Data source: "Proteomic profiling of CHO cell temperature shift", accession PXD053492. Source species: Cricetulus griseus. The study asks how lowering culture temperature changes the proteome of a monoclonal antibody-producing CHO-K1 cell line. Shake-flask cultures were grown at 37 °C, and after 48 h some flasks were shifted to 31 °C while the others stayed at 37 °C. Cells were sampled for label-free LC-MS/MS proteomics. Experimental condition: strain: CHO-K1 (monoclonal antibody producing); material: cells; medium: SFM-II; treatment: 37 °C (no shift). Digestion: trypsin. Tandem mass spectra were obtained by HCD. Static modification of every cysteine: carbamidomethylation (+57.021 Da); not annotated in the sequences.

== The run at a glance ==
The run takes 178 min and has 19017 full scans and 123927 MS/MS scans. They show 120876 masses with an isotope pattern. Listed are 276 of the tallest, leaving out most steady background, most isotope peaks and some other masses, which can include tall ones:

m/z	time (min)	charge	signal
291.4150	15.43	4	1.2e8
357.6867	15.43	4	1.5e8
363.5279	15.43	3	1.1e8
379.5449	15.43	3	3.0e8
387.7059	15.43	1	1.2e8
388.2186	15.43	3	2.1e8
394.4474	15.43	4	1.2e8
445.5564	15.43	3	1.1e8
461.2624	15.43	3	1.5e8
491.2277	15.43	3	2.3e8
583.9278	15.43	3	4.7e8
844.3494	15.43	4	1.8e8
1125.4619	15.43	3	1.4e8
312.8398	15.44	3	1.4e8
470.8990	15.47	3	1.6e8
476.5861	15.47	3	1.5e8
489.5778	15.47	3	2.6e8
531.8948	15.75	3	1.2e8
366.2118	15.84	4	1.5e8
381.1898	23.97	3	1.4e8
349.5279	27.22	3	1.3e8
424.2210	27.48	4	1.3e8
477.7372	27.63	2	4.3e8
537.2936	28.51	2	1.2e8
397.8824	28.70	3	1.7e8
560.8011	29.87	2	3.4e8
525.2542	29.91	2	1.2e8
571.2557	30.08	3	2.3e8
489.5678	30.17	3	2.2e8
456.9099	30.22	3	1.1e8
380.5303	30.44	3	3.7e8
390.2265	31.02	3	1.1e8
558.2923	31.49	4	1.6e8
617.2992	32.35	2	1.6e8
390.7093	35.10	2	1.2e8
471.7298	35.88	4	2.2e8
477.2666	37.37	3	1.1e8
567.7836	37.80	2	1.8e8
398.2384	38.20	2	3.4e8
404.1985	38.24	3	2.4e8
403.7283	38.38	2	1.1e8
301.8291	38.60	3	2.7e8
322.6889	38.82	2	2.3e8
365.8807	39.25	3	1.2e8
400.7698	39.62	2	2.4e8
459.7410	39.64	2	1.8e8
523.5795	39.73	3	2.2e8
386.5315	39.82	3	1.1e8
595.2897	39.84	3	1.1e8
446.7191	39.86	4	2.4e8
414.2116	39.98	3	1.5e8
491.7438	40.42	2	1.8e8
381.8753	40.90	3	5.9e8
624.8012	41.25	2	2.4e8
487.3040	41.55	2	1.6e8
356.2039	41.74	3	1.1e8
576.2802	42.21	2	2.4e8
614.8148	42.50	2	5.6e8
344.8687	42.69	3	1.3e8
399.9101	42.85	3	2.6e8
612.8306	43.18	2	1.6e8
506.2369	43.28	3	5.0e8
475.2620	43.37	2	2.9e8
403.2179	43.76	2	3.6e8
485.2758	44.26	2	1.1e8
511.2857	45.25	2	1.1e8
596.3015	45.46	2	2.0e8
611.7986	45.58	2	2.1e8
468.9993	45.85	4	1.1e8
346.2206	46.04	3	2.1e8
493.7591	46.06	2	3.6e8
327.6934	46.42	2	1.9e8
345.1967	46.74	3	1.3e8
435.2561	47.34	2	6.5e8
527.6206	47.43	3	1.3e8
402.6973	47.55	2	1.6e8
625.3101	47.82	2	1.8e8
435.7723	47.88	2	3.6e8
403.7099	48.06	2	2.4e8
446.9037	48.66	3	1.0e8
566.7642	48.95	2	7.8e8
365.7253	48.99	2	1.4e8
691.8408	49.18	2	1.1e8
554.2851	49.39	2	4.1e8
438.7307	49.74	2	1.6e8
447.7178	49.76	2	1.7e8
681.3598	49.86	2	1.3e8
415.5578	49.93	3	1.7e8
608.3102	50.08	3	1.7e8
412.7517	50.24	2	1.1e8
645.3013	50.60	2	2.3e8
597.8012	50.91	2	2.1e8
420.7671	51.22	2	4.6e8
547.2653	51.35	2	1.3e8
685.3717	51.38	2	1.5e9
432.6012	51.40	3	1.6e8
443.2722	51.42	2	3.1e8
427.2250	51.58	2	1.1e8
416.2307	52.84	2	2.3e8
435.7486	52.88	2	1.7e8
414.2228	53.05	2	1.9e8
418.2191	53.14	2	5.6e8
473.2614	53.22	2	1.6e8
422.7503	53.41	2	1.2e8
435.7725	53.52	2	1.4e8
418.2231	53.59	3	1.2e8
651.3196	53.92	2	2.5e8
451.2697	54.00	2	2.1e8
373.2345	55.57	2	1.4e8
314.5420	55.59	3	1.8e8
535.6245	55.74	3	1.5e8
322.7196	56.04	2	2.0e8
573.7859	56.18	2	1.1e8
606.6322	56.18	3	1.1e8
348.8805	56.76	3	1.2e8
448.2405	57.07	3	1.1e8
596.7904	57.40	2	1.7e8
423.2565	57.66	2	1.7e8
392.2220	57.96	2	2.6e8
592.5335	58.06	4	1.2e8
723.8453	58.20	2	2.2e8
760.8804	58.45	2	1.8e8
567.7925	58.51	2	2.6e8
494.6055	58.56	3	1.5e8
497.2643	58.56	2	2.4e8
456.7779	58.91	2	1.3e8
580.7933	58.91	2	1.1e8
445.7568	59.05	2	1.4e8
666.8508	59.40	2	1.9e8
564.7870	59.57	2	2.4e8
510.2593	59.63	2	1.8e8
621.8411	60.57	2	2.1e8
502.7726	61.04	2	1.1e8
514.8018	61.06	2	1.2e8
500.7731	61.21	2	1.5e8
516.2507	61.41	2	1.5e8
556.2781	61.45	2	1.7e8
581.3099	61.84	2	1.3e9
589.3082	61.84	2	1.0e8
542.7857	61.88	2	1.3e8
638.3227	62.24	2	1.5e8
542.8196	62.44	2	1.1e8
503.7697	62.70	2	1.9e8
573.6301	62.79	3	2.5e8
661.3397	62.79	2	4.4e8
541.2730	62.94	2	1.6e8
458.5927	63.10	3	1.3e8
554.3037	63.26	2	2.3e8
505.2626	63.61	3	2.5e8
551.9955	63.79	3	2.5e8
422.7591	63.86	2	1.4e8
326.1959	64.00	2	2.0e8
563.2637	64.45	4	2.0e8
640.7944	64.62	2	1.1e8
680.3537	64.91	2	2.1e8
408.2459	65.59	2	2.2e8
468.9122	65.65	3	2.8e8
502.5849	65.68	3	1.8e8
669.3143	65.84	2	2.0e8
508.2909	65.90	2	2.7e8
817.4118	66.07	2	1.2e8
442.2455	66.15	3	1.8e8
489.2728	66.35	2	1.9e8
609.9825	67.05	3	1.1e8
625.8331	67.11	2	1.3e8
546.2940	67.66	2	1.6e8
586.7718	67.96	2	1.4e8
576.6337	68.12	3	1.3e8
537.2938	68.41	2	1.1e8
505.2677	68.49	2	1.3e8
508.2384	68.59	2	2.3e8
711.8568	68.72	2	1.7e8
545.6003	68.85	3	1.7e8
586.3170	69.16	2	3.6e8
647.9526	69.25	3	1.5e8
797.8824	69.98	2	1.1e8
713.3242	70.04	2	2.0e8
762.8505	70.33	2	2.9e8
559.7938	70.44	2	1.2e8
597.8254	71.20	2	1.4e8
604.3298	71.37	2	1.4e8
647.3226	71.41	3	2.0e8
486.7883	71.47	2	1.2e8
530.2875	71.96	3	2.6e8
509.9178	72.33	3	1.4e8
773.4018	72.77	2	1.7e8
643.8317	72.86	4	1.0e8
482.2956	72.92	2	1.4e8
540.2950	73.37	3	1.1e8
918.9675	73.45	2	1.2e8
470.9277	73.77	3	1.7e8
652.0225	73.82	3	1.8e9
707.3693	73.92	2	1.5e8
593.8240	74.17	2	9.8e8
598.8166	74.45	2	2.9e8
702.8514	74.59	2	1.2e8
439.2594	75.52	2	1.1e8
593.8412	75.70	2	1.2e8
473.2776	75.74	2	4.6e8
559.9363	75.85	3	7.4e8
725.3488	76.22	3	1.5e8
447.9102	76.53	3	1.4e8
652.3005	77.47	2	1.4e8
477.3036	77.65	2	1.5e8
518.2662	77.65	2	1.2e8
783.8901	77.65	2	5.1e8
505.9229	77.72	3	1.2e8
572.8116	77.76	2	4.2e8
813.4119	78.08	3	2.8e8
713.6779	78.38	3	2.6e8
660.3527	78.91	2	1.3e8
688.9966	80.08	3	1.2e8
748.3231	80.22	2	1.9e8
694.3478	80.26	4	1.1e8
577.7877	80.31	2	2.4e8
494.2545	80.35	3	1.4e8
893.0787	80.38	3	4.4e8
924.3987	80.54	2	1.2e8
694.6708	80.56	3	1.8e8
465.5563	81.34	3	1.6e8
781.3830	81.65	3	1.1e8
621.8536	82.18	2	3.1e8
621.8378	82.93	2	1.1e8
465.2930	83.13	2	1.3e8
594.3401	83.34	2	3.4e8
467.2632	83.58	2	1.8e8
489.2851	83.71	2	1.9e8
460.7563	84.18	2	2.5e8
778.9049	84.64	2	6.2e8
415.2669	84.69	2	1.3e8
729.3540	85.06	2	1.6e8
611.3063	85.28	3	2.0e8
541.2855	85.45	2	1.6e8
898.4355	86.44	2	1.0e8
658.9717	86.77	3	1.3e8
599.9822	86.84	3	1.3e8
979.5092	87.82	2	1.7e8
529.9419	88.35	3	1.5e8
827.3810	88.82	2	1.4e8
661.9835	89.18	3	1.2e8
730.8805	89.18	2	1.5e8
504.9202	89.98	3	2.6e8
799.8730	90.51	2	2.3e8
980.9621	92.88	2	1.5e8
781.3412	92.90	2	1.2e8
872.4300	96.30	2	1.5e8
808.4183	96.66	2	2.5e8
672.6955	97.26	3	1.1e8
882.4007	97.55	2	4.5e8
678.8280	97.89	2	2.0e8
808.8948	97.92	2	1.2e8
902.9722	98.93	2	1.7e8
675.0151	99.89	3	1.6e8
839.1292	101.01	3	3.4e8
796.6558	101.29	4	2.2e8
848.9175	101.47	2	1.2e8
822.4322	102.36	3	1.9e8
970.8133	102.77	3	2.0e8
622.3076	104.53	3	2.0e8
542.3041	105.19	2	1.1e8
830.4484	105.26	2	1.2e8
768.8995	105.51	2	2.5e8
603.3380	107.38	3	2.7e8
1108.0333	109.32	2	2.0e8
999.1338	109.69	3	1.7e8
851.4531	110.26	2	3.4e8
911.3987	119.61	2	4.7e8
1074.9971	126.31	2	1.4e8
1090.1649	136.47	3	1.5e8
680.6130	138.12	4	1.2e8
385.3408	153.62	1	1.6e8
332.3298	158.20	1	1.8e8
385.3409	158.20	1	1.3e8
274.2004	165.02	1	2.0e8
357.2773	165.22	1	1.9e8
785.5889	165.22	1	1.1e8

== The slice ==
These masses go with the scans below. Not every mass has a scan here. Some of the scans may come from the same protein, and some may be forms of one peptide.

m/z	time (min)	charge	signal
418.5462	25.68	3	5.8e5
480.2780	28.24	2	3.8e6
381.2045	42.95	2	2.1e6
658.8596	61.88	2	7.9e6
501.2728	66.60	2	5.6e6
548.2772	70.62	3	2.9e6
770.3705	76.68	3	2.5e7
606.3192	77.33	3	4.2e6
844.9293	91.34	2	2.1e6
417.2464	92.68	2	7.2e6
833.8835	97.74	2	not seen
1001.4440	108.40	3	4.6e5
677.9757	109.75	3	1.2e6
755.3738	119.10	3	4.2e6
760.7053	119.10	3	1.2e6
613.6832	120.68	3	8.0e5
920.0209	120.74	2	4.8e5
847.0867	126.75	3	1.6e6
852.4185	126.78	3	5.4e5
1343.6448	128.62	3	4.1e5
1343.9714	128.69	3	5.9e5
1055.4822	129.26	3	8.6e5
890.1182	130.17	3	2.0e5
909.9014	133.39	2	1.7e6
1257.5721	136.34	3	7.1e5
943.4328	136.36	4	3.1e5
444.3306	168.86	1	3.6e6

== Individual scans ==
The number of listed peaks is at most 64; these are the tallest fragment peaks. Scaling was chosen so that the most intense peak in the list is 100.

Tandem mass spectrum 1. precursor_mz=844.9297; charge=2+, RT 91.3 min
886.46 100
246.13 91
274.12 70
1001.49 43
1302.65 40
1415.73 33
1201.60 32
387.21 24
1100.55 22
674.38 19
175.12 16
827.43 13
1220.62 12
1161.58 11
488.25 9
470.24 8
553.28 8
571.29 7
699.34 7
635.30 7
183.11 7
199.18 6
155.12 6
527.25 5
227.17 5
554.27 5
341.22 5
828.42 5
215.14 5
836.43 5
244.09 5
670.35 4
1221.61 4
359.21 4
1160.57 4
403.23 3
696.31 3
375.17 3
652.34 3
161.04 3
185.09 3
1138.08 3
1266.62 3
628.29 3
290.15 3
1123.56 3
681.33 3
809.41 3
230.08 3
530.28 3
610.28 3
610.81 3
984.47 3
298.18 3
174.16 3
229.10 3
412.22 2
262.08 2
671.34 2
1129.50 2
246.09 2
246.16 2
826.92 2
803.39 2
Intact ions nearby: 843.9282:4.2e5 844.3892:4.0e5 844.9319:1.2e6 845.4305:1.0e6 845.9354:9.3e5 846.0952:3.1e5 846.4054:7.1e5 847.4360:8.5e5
Peak identities:
y1	175.12
y2	290.15
y3	403.23
y6	674.38
y8	886.46
y9	1001.49
y10	1100.55
y11	1201.60
y12	1302.65
y13	1415.73
b2	274.12
b3	387.21
b4	488.25
b7	803.39
y9-NH3	984.47
b4-H2O	470.24
b5-H2O	571.29
b6-H2O	670.35
a2	246.13
a3	359.21
int(IL-CO)	199.18
int(LT)	215.14
int(IL)	227.17
Best candidate: CILTTVDPDTGIIDR (0.99)
Source protein: Mitochondrial amidoxime reducing component 2 (Mtarc2, A0A3L7HI52)

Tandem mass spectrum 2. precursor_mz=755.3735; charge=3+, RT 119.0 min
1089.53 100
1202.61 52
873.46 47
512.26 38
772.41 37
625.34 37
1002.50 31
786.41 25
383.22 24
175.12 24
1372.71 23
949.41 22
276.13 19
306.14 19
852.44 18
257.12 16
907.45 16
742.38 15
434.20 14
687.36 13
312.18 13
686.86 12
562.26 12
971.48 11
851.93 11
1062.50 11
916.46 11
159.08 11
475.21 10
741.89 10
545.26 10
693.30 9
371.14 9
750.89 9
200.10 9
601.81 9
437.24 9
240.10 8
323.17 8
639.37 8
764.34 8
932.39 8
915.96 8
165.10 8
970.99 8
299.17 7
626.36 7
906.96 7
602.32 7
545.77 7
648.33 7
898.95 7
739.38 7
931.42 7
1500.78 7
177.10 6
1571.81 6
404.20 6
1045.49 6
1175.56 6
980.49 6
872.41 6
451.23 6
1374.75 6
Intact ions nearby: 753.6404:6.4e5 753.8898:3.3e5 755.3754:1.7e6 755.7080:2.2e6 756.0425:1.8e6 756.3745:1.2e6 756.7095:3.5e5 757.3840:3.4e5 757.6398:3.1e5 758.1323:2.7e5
Peak identities:
y1	175.12
y2	312.18
y3	383.22
y4	512.26
y5	625.34
y6	772.41
y7	873.46
y7 2+	437.24
y8	1002.50
y9	1089.53
y9 2+	545.26
y10	1202.61
y10 2+	601.81
y12	1372.71
y12 2+	686.86
y13	1500.78
y13 2+	750.89
y14	1571.81
y14 2+	786.41
y15 2+	851.93
y16 2+	915.96
b2	159.08
b3	306.14
b4	434.20
b5	562.26
b6	693.30
b7	764.34
b9	949.41
b10	1062.50
b19 2+	1045.49
y13-H2O 2+	741.89
y13-NH3 2+	742.38
y16-H2O 2+	906.96
y16-NH3 2+	907.45
y17-H2O 2+	970.99
y17-NH3 2+	971.48
b9-H2O	931.42
b9-NH3	932.39
int(AQ)	200.10
int(QQ)	257.12
int(FQ)	276.13
int(QGL)	299.17
int(FQQ)	404.20
int(LEAH)	451.23
y12 2+ isotope	687.36
y15 2+ isotope	852.44
y16 2+ isotope	916.46
Best candidate: TGFQQMAQGLLSETFLEAHR (0.99)
Source protein: DNA replication licensing factor MCM7 (Mcm7, A0A8C2MVH8)

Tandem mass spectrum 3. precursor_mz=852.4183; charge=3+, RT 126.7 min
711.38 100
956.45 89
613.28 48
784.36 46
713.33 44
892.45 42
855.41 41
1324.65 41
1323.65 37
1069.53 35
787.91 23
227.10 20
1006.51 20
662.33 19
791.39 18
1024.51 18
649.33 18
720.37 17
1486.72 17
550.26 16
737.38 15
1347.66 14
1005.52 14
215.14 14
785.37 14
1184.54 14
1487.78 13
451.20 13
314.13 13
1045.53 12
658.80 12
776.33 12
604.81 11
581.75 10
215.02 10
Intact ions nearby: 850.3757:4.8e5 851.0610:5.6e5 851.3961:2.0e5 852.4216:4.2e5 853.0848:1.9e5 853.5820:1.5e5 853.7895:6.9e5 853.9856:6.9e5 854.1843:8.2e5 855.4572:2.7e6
Peak identities:
y3	451.20
y4	550.26
y5	713.33
y6	784.36
y7	855.41
y8	956.45
y9	1069.53
b6	711.38
b9	1024.51
b11 2+	604.81
b12	1323.65
b12 2+	662.33
b13	1486.72
y5-CH4SO	649.33
y8-CH4SO	892.45
b9-H2O	1006.51
b14-H2O 2+	791.39
int(IT)	215.14
int(PE)	227.10
int(PES)	314.13
int(PESLAD)	613.28
Best candidate: ERQPTVPESLADYITAAYVEM(ox)R (0.99)
Source protein: DNA replication licensing factor MCM7 (Mcm7, A0A8C2MVH8)

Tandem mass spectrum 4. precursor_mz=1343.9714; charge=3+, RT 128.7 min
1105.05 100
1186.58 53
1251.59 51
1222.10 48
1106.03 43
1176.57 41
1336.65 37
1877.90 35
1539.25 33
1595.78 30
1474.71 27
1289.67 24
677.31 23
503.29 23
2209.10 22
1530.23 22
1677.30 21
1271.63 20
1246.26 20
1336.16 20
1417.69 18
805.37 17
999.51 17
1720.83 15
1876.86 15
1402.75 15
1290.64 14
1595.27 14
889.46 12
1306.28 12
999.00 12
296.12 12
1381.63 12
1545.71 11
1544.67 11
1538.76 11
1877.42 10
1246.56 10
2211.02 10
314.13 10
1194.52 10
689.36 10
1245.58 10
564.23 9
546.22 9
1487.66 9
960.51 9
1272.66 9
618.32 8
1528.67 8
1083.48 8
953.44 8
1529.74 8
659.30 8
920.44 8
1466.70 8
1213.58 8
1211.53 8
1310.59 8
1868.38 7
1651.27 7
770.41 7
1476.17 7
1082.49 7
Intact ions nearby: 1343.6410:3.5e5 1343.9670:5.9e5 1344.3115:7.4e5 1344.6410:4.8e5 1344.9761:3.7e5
Peak identities:
y4	503.29
y5	618.32
y6	689.36
y8	889.46
y9	960.51
y11	1176.57
y12	1289.67
y13	1402.75
y14 2+	770.41
y18 2+	999.00
y20	2209.10
y20 2+	1105.05
y21 2+	1186.58
y22 2+	1222.10
y23 2+	1271.63
y24 2+	1336.16
y25 2+	1417.69
y26 2+	1474.71
y27 2+	1539.25
y28 2+	1595.78
y29 2+	1677.30
y30 2+	1720.83
y33 2+	1877.42
y34 3+	1306.28
b6	677.31
b9	1082.49
b33 2+	1877.90
y12-NH3	1272.66
y22-NH3 2+	1213.58
y27-H2O 2+	1530.23
y33-H2O 2+	1868.38
b6-H2O	659.30
int(PSE-H2O)	296.12
int(PSE)	314.13
int(PSESY)	564.23
y18 2+ isotope	999.51
y24 2+ isotope	1336.65
Best candidate: LYPSESYLQ(deam)NYEVAYPDCSPIHLISEASLADLNTR (0.90)
Source protein: Mitochondrial amidoxime reducing component 2 (Mtarc2, A0A3L7HI52)

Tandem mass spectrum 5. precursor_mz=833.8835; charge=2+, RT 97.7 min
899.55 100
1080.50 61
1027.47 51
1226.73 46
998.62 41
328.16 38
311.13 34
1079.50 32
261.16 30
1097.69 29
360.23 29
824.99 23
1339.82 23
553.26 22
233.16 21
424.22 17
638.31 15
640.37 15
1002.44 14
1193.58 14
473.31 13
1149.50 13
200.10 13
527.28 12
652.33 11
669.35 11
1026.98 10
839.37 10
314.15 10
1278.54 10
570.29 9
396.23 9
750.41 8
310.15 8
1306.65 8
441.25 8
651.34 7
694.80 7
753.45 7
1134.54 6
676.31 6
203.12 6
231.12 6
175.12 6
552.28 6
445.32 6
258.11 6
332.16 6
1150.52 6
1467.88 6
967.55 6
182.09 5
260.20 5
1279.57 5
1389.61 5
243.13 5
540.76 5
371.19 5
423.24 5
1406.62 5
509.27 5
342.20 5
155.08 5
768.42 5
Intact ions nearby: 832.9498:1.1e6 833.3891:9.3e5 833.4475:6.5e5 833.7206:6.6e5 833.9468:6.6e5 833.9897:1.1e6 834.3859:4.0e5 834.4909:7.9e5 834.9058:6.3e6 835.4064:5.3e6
Peak identities:
y6	676.31
y7	839.37
y8	1002.44
y9	1149.50
y10	1278.54
y11	1406.62
b2	261.16
y11-NH3	1389.61
y11-H2O 2+	694.80
a2	233.16
Best candidate: FLQEFYYDDELGK (0.90)
Source protein: DNA replication licensing factor MCM7 (Mcm7, A0A8C2MVH8)
Looks chimeric with: QAQIEVVPSASALIIK, 2+, precursor 833.99. Ions: b2 200.10, y2 260.20, b3 328.16, b4 441.25, b5 570.29, b6 669.35, b7 768.42, y9 899.55, y10 998.62, y11 1097.69, y12 1226.73, y14 1467.88

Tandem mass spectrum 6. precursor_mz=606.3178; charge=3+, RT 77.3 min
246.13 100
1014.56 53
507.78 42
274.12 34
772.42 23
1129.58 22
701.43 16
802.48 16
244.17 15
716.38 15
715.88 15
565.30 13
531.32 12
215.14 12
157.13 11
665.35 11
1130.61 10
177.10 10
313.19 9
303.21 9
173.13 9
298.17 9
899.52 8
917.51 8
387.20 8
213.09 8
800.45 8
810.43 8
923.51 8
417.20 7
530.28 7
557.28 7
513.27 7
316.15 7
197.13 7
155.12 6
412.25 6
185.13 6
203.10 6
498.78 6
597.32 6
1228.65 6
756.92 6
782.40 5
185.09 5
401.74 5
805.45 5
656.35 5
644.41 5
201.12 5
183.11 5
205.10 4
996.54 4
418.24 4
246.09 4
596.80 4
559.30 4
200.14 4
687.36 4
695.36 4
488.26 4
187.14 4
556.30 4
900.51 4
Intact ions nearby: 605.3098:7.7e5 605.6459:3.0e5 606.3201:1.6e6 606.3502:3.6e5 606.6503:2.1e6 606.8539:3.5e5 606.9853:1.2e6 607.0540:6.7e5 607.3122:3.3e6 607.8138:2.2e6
Relative to scan 1, the neutral mass is about 128.09 Da heavier. Recurring here: scan 1's b2, b3 and b4. Moved by the same mass: that scan's y2 to 418.24 (y3 here), y3 to 531.32 (y4 here), y6 to 802.48 (y7 here), y8 to 1014.56 (y9 here), y9 to 1129.58 (y10 here).
Peak identities:
y2	303.21
y3	418.24
y4	531.32
y5	644.41
y6	701.43
y7	802.48
y7 2+	401.74
y8	917.51
y9	1014.56
y9 2+	507.78
y10	1129.58
y10 2+	565.30
y11	1228.65
y12 2+	665.35
y13 2+	715.88
y14 2+	772.42
b2	274.12
b3	387.20
b4	488.26
y9-H2O	996.54
y9-H2O 2+	498.78
y10-H2O 2+	556.30
y12-H2O 2+	656.35
a2	246.13
int(TV-CO)	173.13
int(TV-H2O)	183.11
int(DP-CO)	185.09
int(LT-CO)	187.14
int(LT-H2O)	197.13
int(TV)	201.12
int(TT)	203.10
int(DP)	213.09
int(LT)	215.14
int(TVD)	316.15
int(TTVD)	417.20
int(PDTGII)	597.32
y13 2+ isotope	716.38
Best candidate: CILTTVDPDTGIIDRK (0.99)
Source protein: Mitochondrial amidoxime reducing component 2 (Mtarc2, A0A3L7HI52)
Looks chimeric with: ALQVLQSIDPK, 2+, precursor 606.35. Ions: b2 185.13, y2 244.17, b3 313.19, b4 412.25, y7 800.45, y8 899.52

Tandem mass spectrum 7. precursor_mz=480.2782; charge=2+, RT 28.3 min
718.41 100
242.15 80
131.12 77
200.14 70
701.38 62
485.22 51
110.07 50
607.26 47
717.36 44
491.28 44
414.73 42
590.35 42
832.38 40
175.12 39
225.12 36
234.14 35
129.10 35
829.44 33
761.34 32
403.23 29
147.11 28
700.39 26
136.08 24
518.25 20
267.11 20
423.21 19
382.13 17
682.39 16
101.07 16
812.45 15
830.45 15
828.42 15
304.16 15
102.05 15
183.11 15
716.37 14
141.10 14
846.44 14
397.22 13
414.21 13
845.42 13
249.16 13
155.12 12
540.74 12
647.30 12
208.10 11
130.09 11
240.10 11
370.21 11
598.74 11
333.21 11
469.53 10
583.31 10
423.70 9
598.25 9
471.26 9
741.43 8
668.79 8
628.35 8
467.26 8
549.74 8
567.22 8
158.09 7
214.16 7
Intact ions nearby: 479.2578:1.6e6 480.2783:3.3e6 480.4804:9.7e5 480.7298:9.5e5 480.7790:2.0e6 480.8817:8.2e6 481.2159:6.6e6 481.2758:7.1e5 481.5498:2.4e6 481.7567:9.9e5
Peak identities:
y1	147.11
y2	234.14
y3	333.21
y5	491.28
y6	590.35
y7	718.41
b2	242.15
b3	370.21
y1-H2O	129.10
y1-NH3	130.09
y7-H2O	700.39
y7-NH3	701.38
y8-NH3	829.44
y8-H2O 2+	414.73
b2-NH3	225.12
a2	214.16
imm. Q	101.07
Best candidate: LQQVGTVSK (0.99)
Source protein: Mitochondrial amidoxime reducing component 2 (Mtarc2, A0A3L7HI52)
Looks chimeric with: NIDEHANEDVER, 3+, precursor 480.88. Ions: y1 175.12, y2 304.16, y3 403.23, y4 518.25, y5 647.30, y6 761.34, y7 832.38

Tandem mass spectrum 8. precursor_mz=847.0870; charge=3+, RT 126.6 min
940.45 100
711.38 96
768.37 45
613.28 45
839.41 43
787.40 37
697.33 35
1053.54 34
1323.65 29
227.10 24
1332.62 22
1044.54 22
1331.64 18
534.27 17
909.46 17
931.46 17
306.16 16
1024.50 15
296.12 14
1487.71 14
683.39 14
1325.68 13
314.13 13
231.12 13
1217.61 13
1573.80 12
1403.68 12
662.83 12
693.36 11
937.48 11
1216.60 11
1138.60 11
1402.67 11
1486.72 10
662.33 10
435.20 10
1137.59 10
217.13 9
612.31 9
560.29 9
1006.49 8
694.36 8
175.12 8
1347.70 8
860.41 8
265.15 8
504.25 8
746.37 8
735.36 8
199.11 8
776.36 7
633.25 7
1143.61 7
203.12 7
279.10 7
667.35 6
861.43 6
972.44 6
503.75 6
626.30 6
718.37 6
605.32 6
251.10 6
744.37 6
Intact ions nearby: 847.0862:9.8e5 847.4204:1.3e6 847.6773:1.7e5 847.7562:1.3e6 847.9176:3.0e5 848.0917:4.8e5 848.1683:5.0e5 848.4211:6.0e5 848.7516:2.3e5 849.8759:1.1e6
Relative to scan 3, the neutral mass is about 15.99 Da lighter. The peaks in common include scan 3's b6, b9, b12, b12 2+ and b13. Moved by the same mass: that scan's y3 to 435.20, y4 to 534.27, y5 to 697.33, y6 to 768.37, y7 to 839.41.
Peak identities:
y1	175.12
y2	306.16
y3	435.20
y4	534.27
y5	697.33
y6	768.37
y7	839.41
y8	940.45
y9	1053.54
y10	1216.60
y11	1331.64
y12	1402.67
b5	612.31
b6	711.38
b8	937.48
b9	1024.50
b10	1137.59
b12	1323.65
b12 2+	662.33
b13	1486.72
b6-H2O	693.36
b6-NH3	694.36
b9-H2O	1006.49
b9-H2O 2+	503.75
b10-H2O 2+	560.29
a6	683.39
int(PT)	199.11
int(PE)	227.10
int(DY-CO)	251.10
int(DY)	279.10
int(PES-H2O)	296.12
int(PES)	314.13
int(PESLAD)	613.28
b12 2+ isotope	662.83
y10 isotope	1217.61
y12 isotope	1403.68
Best candidate: ERQPTVPESLADYITAAYVEMR (0.99)
Source protein: DNA replication licensing factor MCM7 (Mcm7, A0A8C2MVH8)
Looks chimeric with: TTQLIEMLHADMSVPFPEGFVIANDVDNKR, 4+, precursor 847.67. Ions: y8 931.46, y9 1044.54, b10 1138.60, y10 1143.61, y12 1347.70, y14 1573.80

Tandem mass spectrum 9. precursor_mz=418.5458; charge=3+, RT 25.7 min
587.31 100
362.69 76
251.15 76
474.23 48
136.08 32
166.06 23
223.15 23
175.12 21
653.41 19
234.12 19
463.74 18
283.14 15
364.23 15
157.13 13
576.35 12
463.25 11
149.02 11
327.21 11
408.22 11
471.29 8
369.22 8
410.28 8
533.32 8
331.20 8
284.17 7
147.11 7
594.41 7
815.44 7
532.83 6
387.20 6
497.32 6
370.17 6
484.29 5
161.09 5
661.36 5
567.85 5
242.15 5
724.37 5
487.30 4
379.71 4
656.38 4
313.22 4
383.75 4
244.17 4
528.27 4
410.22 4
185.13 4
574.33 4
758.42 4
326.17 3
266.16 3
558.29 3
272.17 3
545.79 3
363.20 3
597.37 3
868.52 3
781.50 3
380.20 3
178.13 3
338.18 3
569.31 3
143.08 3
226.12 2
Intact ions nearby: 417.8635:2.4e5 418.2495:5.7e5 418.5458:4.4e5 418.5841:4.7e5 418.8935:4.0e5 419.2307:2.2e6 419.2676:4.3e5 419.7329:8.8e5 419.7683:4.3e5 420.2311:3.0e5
Peak identities:
y1	175.12
y2	272.17
y4	487.30
y5	574.33
y6	661.36
y7	758.42
y7 2+	379.71
y8	815.44
y8 2+	408.22
y10 2+	545.79
y9-H2O 2+	463.25
y9-NH3 2+	463.74
a2	283.14
imm. Y	136.08
Best candidate: YFQGPSSSKPR (0.99)
Source protein: DNA replication licensing factor MCM7 (Mcm7, A0A8C2MVH8)

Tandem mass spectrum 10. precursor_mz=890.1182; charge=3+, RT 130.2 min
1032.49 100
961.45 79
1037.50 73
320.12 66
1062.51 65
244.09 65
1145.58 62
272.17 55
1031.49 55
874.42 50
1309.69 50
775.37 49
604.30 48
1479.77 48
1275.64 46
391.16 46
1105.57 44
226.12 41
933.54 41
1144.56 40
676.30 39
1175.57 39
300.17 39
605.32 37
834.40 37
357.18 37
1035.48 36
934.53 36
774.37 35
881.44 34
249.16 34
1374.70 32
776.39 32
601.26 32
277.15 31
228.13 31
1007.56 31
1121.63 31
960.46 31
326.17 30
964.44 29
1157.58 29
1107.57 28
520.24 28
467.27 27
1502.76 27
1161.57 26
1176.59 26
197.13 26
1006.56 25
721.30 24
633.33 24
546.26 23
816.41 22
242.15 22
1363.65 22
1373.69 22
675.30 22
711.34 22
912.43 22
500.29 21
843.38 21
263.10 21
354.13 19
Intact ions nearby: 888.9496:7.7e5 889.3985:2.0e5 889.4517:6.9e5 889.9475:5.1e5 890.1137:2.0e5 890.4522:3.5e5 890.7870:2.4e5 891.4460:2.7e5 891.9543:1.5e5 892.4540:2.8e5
Peak identities: no assignments
Best candidate: unknown
A peptide near this m/z would explain some peaks: YLQDLLAWVEENQR, 2+, precursor 888.94. Ions: b2 277.15, b4 520.24, y4 546.26, y5 675.30, y6 774.37, y7 960.46, y8 1031.49

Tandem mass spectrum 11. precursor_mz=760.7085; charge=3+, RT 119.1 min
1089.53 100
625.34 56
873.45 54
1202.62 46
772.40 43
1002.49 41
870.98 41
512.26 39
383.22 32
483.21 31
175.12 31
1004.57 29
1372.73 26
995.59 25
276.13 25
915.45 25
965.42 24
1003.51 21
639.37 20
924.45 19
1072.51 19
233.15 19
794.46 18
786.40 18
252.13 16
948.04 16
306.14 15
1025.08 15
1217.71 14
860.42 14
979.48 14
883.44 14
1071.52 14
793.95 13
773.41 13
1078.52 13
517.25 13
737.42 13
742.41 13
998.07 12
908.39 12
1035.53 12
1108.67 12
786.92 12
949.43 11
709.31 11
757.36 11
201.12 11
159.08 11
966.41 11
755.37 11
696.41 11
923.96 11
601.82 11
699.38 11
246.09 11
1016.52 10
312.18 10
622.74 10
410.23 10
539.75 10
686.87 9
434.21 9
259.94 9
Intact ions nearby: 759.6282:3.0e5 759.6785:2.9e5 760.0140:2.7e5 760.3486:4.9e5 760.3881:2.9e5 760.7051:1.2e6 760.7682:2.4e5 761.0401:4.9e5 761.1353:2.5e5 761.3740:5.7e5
Relative to scan 2, this peptide measures about 16.01 Da heavier. The peaks in common include scan 2's y7, y8, y9, y10, y10 2+, y12, y12 2+ and y14 2+. Moved by the same mass, divided by the ion's charge: scan 2's b6 to 709.31, b9 to 965.42, b10 to 1078.52, y16 2+ to 923.96.
Peak identities:
y1	175.12
y2	312.18
y3	383.22
y4	512.26
y5	625.34
y6	772.40
y7	873.45
y8	1002.49
y9	1089.53
y10	1202.62
y10 2+	601.82
y12	1372.73
y12 2+	686.87
y14 2+	786.40
y16 2+	923.96
b2	159.08
b3	306.14
b4	434.21
b6	709.31
b8	908.39
b9	965.42
b10	1078.52
y6-NH3	755.37
y9-H2O	1071.52
y9-NH3	1072.51
y16-NH3 2+	915.45
y17-NH3 2+	979.48
int(LS)	201.12
int(FQ)	276.13
y16 2+ isotope	924.45
Best candidate: TGFQQM(ox)AQGLLSETFLEAHR (0.99)
Source protein: DNA replication licensing factor MCM7 (Mcm7, A0A8C2MVH8)

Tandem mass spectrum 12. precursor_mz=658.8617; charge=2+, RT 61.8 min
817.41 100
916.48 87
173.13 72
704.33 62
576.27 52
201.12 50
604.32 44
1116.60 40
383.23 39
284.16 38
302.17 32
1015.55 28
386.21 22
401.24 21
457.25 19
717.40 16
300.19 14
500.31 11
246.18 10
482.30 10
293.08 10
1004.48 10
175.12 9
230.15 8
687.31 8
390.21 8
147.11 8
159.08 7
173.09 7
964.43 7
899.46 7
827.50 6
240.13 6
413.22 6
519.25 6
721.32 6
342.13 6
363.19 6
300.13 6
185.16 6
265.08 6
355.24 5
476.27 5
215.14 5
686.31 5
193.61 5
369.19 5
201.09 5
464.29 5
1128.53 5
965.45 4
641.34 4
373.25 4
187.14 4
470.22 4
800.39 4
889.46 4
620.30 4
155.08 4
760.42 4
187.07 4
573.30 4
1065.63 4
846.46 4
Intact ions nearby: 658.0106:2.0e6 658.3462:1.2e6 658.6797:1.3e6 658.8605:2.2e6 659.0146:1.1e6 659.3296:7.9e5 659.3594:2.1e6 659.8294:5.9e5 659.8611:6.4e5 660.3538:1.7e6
Peak identities:
y1	175.12
y3	390.21
y4	519.25
y5	576.27
y6	704.33
y7	817.41
y8	916.48
y9	1015.55
y10	1116.60
b2	201.12
b3	302.17
b4	401.24
b5	500.31
y6-H2O	686.31
y6-NH3	687.31
y7-NH3	800.39
y8-NH3	899.46
b3-H2O	284.16
b4-H2O	383.23
b5-H2O	482.30
a2	173.13
a4	373.25
int(GE-CO)	159.08
int(GE)	187.07
int(IT-CO)	187.14
int(IT)	215.14
int(TVV)	300.19
Best candidate: SITVVLQGENTR (0.99)
Source protein: DNA replication licensing factor MCM7 (Mcm7, A0A8C2MVH8)
Looks chimeric with: EALDENGIITDK, 2+, precursor 659.33. Ions: y1 147.11, b2 201.09, y3 363.19, y4 476.27, y7 760.42, y8 889.46, y9 1004.48

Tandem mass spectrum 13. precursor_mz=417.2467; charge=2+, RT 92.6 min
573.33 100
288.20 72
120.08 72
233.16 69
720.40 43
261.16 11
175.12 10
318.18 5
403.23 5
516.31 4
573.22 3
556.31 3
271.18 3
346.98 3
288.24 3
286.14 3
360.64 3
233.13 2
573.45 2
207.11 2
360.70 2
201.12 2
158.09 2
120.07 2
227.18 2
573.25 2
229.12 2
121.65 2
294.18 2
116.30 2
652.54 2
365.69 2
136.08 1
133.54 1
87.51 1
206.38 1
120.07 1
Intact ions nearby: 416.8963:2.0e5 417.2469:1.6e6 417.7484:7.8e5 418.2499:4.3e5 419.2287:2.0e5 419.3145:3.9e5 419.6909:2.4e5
Peak identities:
y1	175.12
y2	288.20
y3	403.23
y4	516.31
y5	573.33
y6	720.40
y6 2+	360.70
b2	261.16
b3	318.18
y1-NH3	158.09
y2-NH3	271.18
y5-NH3	556.31
a2	233.16
int(LD-CO)	201.12
int(LD)	229.12
int(GLD)	286.14
imm. F	120.08
Best candidate: LFGLDIR (0.99)
Source protein: Mitochondrial amidoxime reducing component 2 (Mtarc2, A0A3L7HI52)

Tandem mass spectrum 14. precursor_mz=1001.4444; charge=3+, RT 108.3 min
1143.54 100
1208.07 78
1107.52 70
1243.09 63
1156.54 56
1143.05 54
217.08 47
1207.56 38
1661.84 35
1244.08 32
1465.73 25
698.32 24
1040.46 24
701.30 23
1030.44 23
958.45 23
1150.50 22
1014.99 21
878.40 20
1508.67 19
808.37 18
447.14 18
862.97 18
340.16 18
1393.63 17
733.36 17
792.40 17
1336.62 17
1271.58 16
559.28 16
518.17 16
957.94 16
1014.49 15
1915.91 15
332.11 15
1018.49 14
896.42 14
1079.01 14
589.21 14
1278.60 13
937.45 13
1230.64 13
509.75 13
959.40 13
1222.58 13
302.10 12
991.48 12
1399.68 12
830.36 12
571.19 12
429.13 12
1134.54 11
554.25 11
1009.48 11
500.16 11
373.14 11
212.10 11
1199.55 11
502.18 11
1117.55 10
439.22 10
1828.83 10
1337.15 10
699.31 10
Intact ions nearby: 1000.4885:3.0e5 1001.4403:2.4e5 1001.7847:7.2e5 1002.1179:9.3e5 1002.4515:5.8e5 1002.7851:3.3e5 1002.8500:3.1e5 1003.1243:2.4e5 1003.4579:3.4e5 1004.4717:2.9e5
Peak identities:
y3	439.22
y5	701.30
y6	830.36
y7	959.40
y8	1030.44
y9	1143.54
y10	1271.58
y11	1399.68
y16 2+	957.94
y17 2+	1014.49
y18 2+	1079.01
y19 2+	1107.52
y20 2+	1143.05
y21 2+	1207.56
y22 2+	1243.09
y23 2+	1278.60
y25 2+	1393.63
b2	217.08
b3	332.11
b4	447.14
b5	518.17
b6	589.21
y20-NH3 2+	1134.54
b4-H2O	429.13
b5-H2O	500.16
b6-H2O	571.19
int(DDA)	302.10
int(DDAA)	373.14
y16 2+ isotope	958.45
y17 2+ isotope	1014.99
y21 2+ isotope	1208.07
Best candidate: SEDDAAEAGELSGEELKQIAEEDFYEK (0.99)
Source protein: DNA replication licensing factor MCM7 (Mcm7, A0A8C2MVH8)

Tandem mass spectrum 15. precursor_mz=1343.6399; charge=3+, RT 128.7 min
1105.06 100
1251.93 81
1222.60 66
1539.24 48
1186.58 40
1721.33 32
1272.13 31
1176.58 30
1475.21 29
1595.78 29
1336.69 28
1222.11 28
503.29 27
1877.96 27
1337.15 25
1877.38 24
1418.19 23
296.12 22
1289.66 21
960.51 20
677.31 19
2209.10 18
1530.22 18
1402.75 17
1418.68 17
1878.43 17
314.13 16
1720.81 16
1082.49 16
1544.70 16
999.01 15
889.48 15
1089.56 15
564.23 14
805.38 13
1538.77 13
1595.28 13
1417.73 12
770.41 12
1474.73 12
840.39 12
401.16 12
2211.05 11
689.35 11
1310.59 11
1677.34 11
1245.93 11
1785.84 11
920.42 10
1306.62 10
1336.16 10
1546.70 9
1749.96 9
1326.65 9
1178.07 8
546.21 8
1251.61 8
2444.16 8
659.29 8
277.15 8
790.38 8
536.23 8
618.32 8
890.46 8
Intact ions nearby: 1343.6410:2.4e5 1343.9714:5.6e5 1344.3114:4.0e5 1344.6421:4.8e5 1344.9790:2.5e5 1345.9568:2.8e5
Against scan 4, the neutral mass is about 0.99 Da lighter. Recurring here: scan 4's y14 2+, y18 2+, y20, y20 2+, y21 2+, y22 2+, y24 2+ and y26 2+. Shifted by that mass, divided by the ion's charge: scan 4's b33 2+ to 1877.38, y28 2+ to 1595.28.
Peak identities:
y4	503.29
y5	618.32
y6	689.35
y8	889.48
y9	960.51
y10	1089.56
y11	1176.58
y12	1289.66
y13	1402.75
y14 2+	770.41
y16	1749.96
y18 2+	999.01
y20	2209.10
y20 2+	1105.06
y21 2+	1186.58
y22 2+	1222.11
y24 2+	1336.16
y26 2+	1474.73
y28 2+	1595.28
b2	277.15
b6	677.31
b7	840.39
b33 2+	1877.38
y21-NH3 2+	1178.07
y27-NH3 2+	1530.22
b6-H2O	659.29
b24-H2O 2+	1418.19
b24-NH3 2+	1418.68
int(PSE-H2O)	296.12
int(PSE)	314.13
int(PSES)	401.16
int(PSESY)	564.23
y28 2+ isotope	1595.78
Best candidate: LYPSESYLQNYEVAYPDCSPIHLISEASLADLNTR (0.99)
Source protein: Mitochondrial amidoxime reducing component 2 (Mtarc2, A0A3L7HI52)

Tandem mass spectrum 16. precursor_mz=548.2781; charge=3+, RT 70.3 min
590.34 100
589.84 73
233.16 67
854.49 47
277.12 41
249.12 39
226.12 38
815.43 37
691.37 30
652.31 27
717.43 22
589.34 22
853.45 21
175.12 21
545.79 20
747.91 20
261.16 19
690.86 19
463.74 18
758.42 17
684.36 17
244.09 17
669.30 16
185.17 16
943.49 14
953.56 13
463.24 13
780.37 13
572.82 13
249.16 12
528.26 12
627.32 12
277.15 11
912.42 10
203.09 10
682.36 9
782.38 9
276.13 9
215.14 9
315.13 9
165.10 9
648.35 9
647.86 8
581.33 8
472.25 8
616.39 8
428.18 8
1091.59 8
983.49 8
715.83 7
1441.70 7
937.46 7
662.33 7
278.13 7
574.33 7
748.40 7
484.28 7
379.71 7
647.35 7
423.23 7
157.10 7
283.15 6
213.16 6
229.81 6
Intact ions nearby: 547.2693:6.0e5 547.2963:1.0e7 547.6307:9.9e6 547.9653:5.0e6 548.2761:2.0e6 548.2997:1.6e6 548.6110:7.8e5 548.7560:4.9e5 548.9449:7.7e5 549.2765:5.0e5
Relative to scan 9, the neutral mass is about 389.20 Da heavier. Shared peaks include scan 9's y1, y5, y7, y7 2+, y8 and y10 2+.
Peak identities:
y1	175.12
y5	574.33
y7	758.42
y7 2+	379.71
y8	815.43
y9	943.49
y9 2+	472.25
y10 2+	545.79
y11 2+	627.32
b2	277.12
y9-H2O 2+	463.24
y9-NH3 2+	463.74
a2	249.12
Best candidate: FELYFQGPSSSKPR (0.99)
Source protein: DNA replication licensing factor MCM7 (Mcm7, A0A8C2MVH8)

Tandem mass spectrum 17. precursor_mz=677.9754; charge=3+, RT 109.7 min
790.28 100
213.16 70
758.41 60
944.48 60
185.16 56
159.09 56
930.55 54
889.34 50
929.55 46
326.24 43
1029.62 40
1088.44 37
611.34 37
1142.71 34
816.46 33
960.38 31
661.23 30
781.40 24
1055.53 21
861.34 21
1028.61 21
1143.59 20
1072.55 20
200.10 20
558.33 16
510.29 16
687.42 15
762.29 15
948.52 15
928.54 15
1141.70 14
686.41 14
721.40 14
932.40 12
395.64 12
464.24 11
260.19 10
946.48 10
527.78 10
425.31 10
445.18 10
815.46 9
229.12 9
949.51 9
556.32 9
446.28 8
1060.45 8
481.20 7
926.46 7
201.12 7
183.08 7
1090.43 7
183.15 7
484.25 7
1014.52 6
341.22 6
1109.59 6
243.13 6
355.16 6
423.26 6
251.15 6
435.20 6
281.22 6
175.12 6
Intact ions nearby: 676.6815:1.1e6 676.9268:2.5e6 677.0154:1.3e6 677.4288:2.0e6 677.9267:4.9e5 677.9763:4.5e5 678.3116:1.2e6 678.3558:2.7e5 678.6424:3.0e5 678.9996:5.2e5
Peak identities:
y2	260.19
y3	423.26
y4	510.29
y5	611.34
y6	758.41
y7	944.48
y8	1072.55
y9	1143.59
b6	661.23
b7	790.28
b7 2+	395.64
b8	889.34
b8 2+	445.18
b9	960.38
b10	1088.44
y7-NH3 2+	464.24
y8-NH3	1055.53
y8-H2O 2+	527.78
a7	762.29
a10	1060.45
int(AQ)	200.10
int(EV-CO)	201.12
int(EV)	229.12
imm. W	159.09
Best candidate: GRDCGDEVAQWFTSYLK (0.99)
Source protein: Mitochondrial amidoxime reducing component 2 (Mtarc2, A0A3L7HI52)
Looks chimeric with: VLLVLELQGLQK, 2+, precursor 676.93. Ions: b2 213.16, b3 326.24, b4 425.31, y7 815.46, y8 928.54

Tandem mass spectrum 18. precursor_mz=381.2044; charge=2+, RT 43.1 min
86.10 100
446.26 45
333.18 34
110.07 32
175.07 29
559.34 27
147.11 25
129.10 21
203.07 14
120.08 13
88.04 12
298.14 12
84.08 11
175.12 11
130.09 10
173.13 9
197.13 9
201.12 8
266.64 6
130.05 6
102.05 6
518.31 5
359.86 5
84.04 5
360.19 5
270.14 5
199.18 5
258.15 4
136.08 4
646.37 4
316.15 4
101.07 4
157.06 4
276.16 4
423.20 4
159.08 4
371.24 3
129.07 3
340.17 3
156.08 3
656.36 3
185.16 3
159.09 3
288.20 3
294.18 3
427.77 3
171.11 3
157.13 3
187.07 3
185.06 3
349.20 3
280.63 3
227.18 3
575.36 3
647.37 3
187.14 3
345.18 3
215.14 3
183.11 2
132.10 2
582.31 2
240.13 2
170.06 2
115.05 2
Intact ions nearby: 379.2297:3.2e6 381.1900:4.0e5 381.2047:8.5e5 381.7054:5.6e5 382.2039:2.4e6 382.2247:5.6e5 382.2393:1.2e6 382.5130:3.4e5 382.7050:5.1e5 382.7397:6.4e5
Peak identities:
y1	147.11
y2	276.16
y3	333.18
y4	446.26
y5	559.34
y6	646.37
b2	203.07
b3	316.15
y1-H2O	129.10
y1-NH3	130.09
y2-H2O	258.15
b2-H2O	185.06
b3-H2O	298.14
a1	88.04
a2	175.07
int(GE-CO)	159.08
int(LG)	171.11
int(SL-CO)	173.13
int(SL-H2O)	183.11
int(GE)	187.07
int(LL-CO)	199.18
int(SL)	201.12
int(LL)	227.18
imm. E-H2O	84.04
imm. K-NH3	84.08
imm. L/I	86.10
imm. E	102.05
Best candidate: DSLLGEK (0.99)
Source protein: DNA replication licensing factor MCM7 (Mcm7, A0A8C2MVH8)

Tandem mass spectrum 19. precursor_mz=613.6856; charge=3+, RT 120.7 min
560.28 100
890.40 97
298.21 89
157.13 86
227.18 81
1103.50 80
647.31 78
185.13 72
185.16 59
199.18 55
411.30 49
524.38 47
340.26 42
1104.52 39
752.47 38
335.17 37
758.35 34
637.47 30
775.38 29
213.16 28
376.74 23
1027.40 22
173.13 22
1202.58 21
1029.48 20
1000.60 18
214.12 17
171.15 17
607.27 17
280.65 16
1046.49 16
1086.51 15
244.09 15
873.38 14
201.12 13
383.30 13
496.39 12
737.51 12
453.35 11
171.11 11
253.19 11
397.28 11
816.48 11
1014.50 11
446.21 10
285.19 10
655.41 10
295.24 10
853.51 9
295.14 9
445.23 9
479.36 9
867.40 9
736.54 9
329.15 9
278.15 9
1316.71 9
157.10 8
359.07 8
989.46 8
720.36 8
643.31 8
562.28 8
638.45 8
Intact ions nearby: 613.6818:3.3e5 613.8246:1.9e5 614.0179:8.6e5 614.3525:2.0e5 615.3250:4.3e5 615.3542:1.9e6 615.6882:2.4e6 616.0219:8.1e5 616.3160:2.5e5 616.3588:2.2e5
Peak identities:
y2	278.15
y3	335.17
y5	560.28
y5 2+	280.65
y6	647.31
y7	775.38
y8	890.40
y9	989.46
y10	1046.49
y11	1103.50
y12	1202.58
b2	185.13
b3	298.21
b4	411.30
b5	524.38
b6	637.47
b7	736.54
y4-NH3	446.21
y7-NH3	758.35
y8-NH3	873.38
y10-NH3	1029.48
a2	157.13
a4	383.30
a5	496.39
int(VG)	157.10
int(LV-CO)	185.16
int(LL-CO)	199.18
int(LV)	213.16
int(VGG)	214.12
int(LL)	227.18
int(DQ)	244.09
int(GGVD)	329.15
int(LLL)	340.26
int(LLLL)	453.35
Best candidate: ALLLLLVGGVDQSPQGMK (0.99)
Source protein: DNA replication licensing factor MCM7 (Mcm7, A0A8C2MVH8)

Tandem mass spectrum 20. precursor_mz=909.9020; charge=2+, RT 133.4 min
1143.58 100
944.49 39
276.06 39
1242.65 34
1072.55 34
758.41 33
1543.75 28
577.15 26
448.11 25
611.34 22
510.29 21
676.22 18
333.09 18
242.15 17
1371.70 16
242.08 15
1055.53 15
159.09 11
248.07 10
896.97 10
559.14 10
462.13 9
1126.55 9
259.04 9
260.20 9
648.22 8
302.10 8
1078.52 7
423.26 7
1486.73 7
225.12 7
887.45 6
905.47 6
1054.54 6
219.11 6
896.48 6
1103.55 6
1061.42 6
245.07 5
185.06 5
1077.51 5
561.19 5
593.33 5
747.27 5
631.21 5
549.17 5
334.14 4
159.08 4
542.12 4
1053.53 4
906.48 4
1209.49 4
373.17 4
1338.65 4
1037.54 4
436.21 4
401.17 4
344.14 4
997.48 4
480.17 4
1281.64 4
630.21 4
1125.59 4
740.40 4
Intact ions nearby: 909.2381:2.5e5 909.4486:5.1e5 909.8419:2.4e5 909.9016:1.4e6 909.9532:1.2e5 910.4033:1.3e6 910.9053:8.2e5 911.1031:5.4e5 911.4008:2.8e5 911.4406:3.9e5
Compared with scan 17, this peptide measures about 213.11 Da lighter. Recurring here: that scan's y2, y3, y4, y5, y6, y7, y8 and y9. Moved by the same mass: that scan's b6 to 448.11 (b4 here), b7 to 577.15 (b5 here), b8 to 676.22 (b6 here), b9 to 747.27 (b7 here).
Peak identities:
y2	260.20
y3	423.26
y4	510.29
y5	611.34
y6	758.41
y7	944.49
y8	1072.55
y9	1143.58
y10	1242.65
y11	1371.70
y12	1486.73
y13	1543.75
b2	276.06
b3	333.09
b4	448.11
b5	577.15
b6	676.22
b7	747.27
y5-H2O	593.33
y6-H2O	740.40
y8-H2O	1054.54
y8-NH3	1055.53
y9-H2O	1125.59
y9-NH3	1126.55
b5-H2O	559.14
a2	248.07
int(DE)	245.07
int(GDE)	302.10
int(DEV)	344.14
int(GDEV)	401.17
int(CGDE)	462.13
imm. W	159.09
Best candidate: DCGDEVAQWFTSYLK (0.99)
Source protein: Mitochondrial amidoxime reducing component 2 (Mtarc2, A0A3L7HI52)

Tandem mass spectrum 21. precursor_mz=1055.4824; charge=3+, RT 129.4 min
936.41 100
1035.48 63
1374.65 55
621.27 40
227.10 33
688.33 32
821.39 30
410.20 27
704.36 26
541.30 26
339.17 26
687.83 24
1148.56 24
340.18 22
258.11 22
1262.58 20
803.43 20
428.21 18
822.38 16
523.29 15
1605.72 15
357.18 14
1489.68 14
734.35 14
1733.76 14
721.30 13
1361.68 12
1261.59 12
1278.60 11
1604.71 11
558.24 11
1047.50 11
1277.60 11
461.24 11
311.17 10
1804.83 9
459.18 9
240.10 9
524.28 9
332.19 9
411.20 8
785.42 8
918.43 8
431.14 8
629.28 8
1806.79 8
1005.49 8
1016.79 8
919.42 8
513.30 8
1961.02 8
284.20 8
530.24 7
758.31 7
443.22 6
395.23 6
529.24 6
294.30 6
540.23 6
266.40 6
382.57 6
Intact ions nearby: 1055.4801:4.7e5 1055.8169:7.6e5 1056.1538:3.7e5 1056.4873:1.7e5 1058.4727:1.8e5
Peak identities:
y3	332.19
y4	461.24
y5	621.27
y6	734.35
y7	821.39
y7 2+	411.20
y8	936.41
y9	1035.48
y10	1148.56
y11	1277.60
y12	1374.65
y12 2+	687.83
y13	1489.68
y14	1604.71
y15	1733.76
b2	258.11
b3	357.18
b4	428.21
b5	541.30
b6	704.36
b7	803.43
b11	1261.59
y4-H2O	443.22
b2-H2O	240.10
b3-H2O	339.17
b4-H2O	410.20
b5-H2O	523.29
b7-H2O	785.42
int(PE)	227.10
int(VAL)	284.20
int(PEL)	340.18
int(AEDD)	431.14
y12 2+ isotope	688.33
y11 isotope	1278.60
y14 isotope	1605.72
Best candidate: EQVALYVDLDDVAEDDPELVDSICENAK (0.99)
Source protein: DNA replication licensing factor MCM7 (Mcm7, A0A8C2MVH8)

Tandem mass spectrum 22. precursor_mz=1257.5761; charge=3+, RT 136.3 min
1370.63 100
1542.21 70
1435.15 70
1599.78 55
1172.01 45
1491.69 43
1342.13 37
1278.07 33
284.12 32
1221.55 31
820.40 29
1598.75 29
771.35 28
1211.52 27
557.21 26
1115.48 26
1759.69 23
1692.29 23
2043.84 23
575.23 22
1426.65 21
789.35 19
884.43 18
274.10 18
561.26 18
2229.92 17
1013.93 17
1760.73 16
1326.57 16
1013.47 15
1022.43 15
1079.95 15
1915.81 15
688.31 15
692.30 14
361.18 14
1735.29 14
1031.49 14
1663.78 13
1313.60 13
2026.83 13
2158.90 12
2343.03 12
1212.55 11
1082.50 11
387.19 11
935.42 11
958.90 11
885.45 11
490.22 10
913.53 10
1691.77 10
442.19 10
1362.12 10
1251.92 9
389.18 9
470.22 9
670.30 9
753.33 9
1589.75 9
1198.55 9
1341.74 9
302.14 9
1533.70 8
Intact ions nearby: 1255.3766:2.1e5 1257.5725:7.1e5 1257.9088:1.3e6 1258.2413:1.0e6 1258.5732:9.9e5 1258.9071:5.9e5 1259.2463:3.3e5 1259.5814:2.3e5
Peak identities:
y3	361.18
y4	490.22
y5	561.26
y6	692.30
y7	820.40
y8	935.42
y9	1082.50
y10	1211.52
y11	1326.57
y14	1759.69
y16	1915.81
y17	2043.84
y17 2+	1022.43
y18	2158.90
y18 2+	1079.95
y19	2229.92
y19 2+	1115.48
y20	2343.03
y20 2+	1172.01
y21 2+	1221.55
y22 2+	1278.07
y23 2+	1313.60
y24 2+	1342.13
y25 2+	1370.63
y26 2+	1435.15
y27 2+	1491.69
y28 2+	1542.21
y29 2+	1598.75
y31 2+	1691.77
y32 2+	1735.29
b3	302.14
b6	575.23
b7	688.31
b8	789.35
b10	1031.49
y17-NH3	2026.83
y17-NH3 2+	1013.93
y21-H2O 2+	1212.55
y25-NH3 2+	1362.12
y26-NH3 2+	1426.65
y28-NH3 2+	1533.70
y29-H2O 2+	1589.75
b3-H2O	284.12
b6-H2O	557.21
b7-H2O	670.30
b8-H2O	771.35
b9-H2O	884.43
b10-H2O	1013.47
b13-H2O	1198.55
precursor-NH3 3+	1251.92
int(SGE)	274.10
int(SGEL)	387.19
y31 2+ isotope	1692.29
Best candidate: DSVSGELTLEGGALVLADQGVCCIDEFDKMAEADR (0.99)
Source protein: DNA replication licensing factor MCM7 (Mcm7, A0A8C2MVH8)

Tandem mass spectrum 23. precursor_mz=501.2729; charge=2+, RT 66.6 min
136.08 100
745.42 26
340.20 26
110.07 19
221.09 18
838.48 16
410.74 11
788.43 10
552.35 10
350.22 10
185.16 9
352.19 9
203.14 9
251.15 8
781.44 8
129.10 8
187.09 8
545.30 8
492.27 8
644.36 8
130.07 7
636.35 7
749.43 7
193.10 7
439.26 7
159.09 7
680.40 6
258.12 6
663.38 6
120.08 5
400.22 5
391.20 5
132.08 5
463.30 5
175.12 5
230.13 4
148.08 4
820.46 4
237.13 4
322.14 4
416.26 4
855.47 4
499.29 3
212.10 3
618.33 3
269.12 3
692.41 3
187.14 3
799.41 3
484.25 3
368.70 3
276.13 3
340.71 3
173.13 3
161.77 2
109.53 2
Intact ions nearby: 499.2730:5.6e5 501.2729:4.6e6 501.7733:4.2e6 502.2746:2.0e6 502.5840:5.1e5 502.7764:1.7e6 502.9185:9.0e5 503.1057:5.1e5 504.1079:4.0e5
Peak identities:
y2	203.14
y3	340.20
y4	439.26
y5	552.35
y6	680.40
y6 2+	340.71
y8	838.48
b2	221.09
b3	322.14
b7	799.41
b7 2+	400.22
y6-NH3	663.38
y8-H2O	820.46
y8-H2O 2+	410.74
b7-H2O 2+	391.20
a2	193.10
precursor-H2O 2+	492.27
int(VH)	237.13
int(HL)	251.15
int(LVH)	350.22
int(LVHL)	463.30
imm. H	110.07
imm. Y	136.08
Best candidate: YGTQLVHLA (0.99)
Source protein: DNA replication licensing factor MCM7 (Mcm7, A0A8C2MVH8)

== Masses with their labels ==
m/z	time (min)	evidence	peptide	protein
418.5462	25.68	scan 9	YFQGPSSSKPR	Mcm7
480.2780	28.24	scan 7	LQQVGTVSK	Mtarc2
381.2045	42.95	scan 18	DSLLGEK	Mcm7
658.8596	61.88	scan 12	SITVVLQGENTR	Mcm7
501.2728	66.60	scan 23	YGTQLVHLA	Mcm7
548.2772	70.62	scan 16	FELYFQGPSSSKPR	Mcm7
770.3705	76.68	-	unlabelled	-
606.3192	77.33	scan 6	CILTTVDPDTGIIDRK	Mtarc2
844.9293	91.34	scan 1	CILTTVDPDTGIIDR	Mtarc2
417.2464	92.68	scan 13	LFGLDIR	Mtarc2
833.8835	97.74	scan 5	FLQEFYYDDELGK	Mcm7
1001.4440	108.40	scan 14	SEDDAAEAGELSGEELKQIAEEDFYEK	Mcm7
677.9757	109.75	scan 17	GRDCGDEVAQWFTSYLK	Mtarc2
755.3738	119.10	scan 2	TGFQQMAQGLLSETFLEAHR	Mcm7
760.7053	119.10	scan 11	TGFQQM(ox)AQGLLSETFLEAHR	Mcm7
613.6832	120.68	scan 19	ALLLLLVGGVDQSPQGMK	Mcm7
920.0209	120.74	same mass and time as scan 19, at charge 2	ALLLLLVGGVDQSPQGMK	Mcm7
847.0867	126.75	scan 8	ERQPTVPESLADYITAAYVEMR	Mcm7
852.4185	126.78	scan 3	ERQPTVPESLADYITAAYVEM(ox)R	Mcm7
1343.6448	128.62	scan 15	LYPSESYLQNYEVAYPDCSPIHLISEASLADLNTR	Mtarc2
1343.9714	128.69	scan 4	LYPSESYLQ(deam)NYEVAYPDCSPIHLISEASLADLNTR	Mtarc2
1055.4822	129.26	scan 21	EQVALYVDLDDVAEDDPELVDSICENAK	Mcm7
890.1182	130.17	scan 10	unlabelled	-
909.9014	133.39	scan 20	DCGDEVAQWFTSYLK	Mtarc2
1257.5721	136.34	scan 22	DSVSGELTLEGGALVLADQGVCCIDEFDKMAEADR	Mcm7
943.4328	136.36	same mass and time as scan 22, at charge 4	DSVSGELTLEGGALVLADQGVCCIDEFDKMAEADR	Mcm7
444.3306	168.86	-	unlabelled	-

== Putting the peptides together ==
- Scans 1, 4, 6, 7, 13, 15, 17 and 20: 7 peptides of Mitochondrial amidoxime reducing component 2 (Mtarc2, A0A3L7HI52). These scans cover residues 51-59, 150-173, 194-228 and 274-289 of its 338 residues.
- Scans 2, 3, 5, 8, 9, 11, 12, 14, 16, 18, 19, 21, 22 and 23: 12 peptides of DNA replication licensing factor MCM7 (Mcm7, A0A8C2MVH8). These scans cover residues 16-28, 33-41, 44-71, 134-147, 252-263, 283-302, 309-335, 353-370, 421-455, 568-589 and 642-648 of its 719 residues.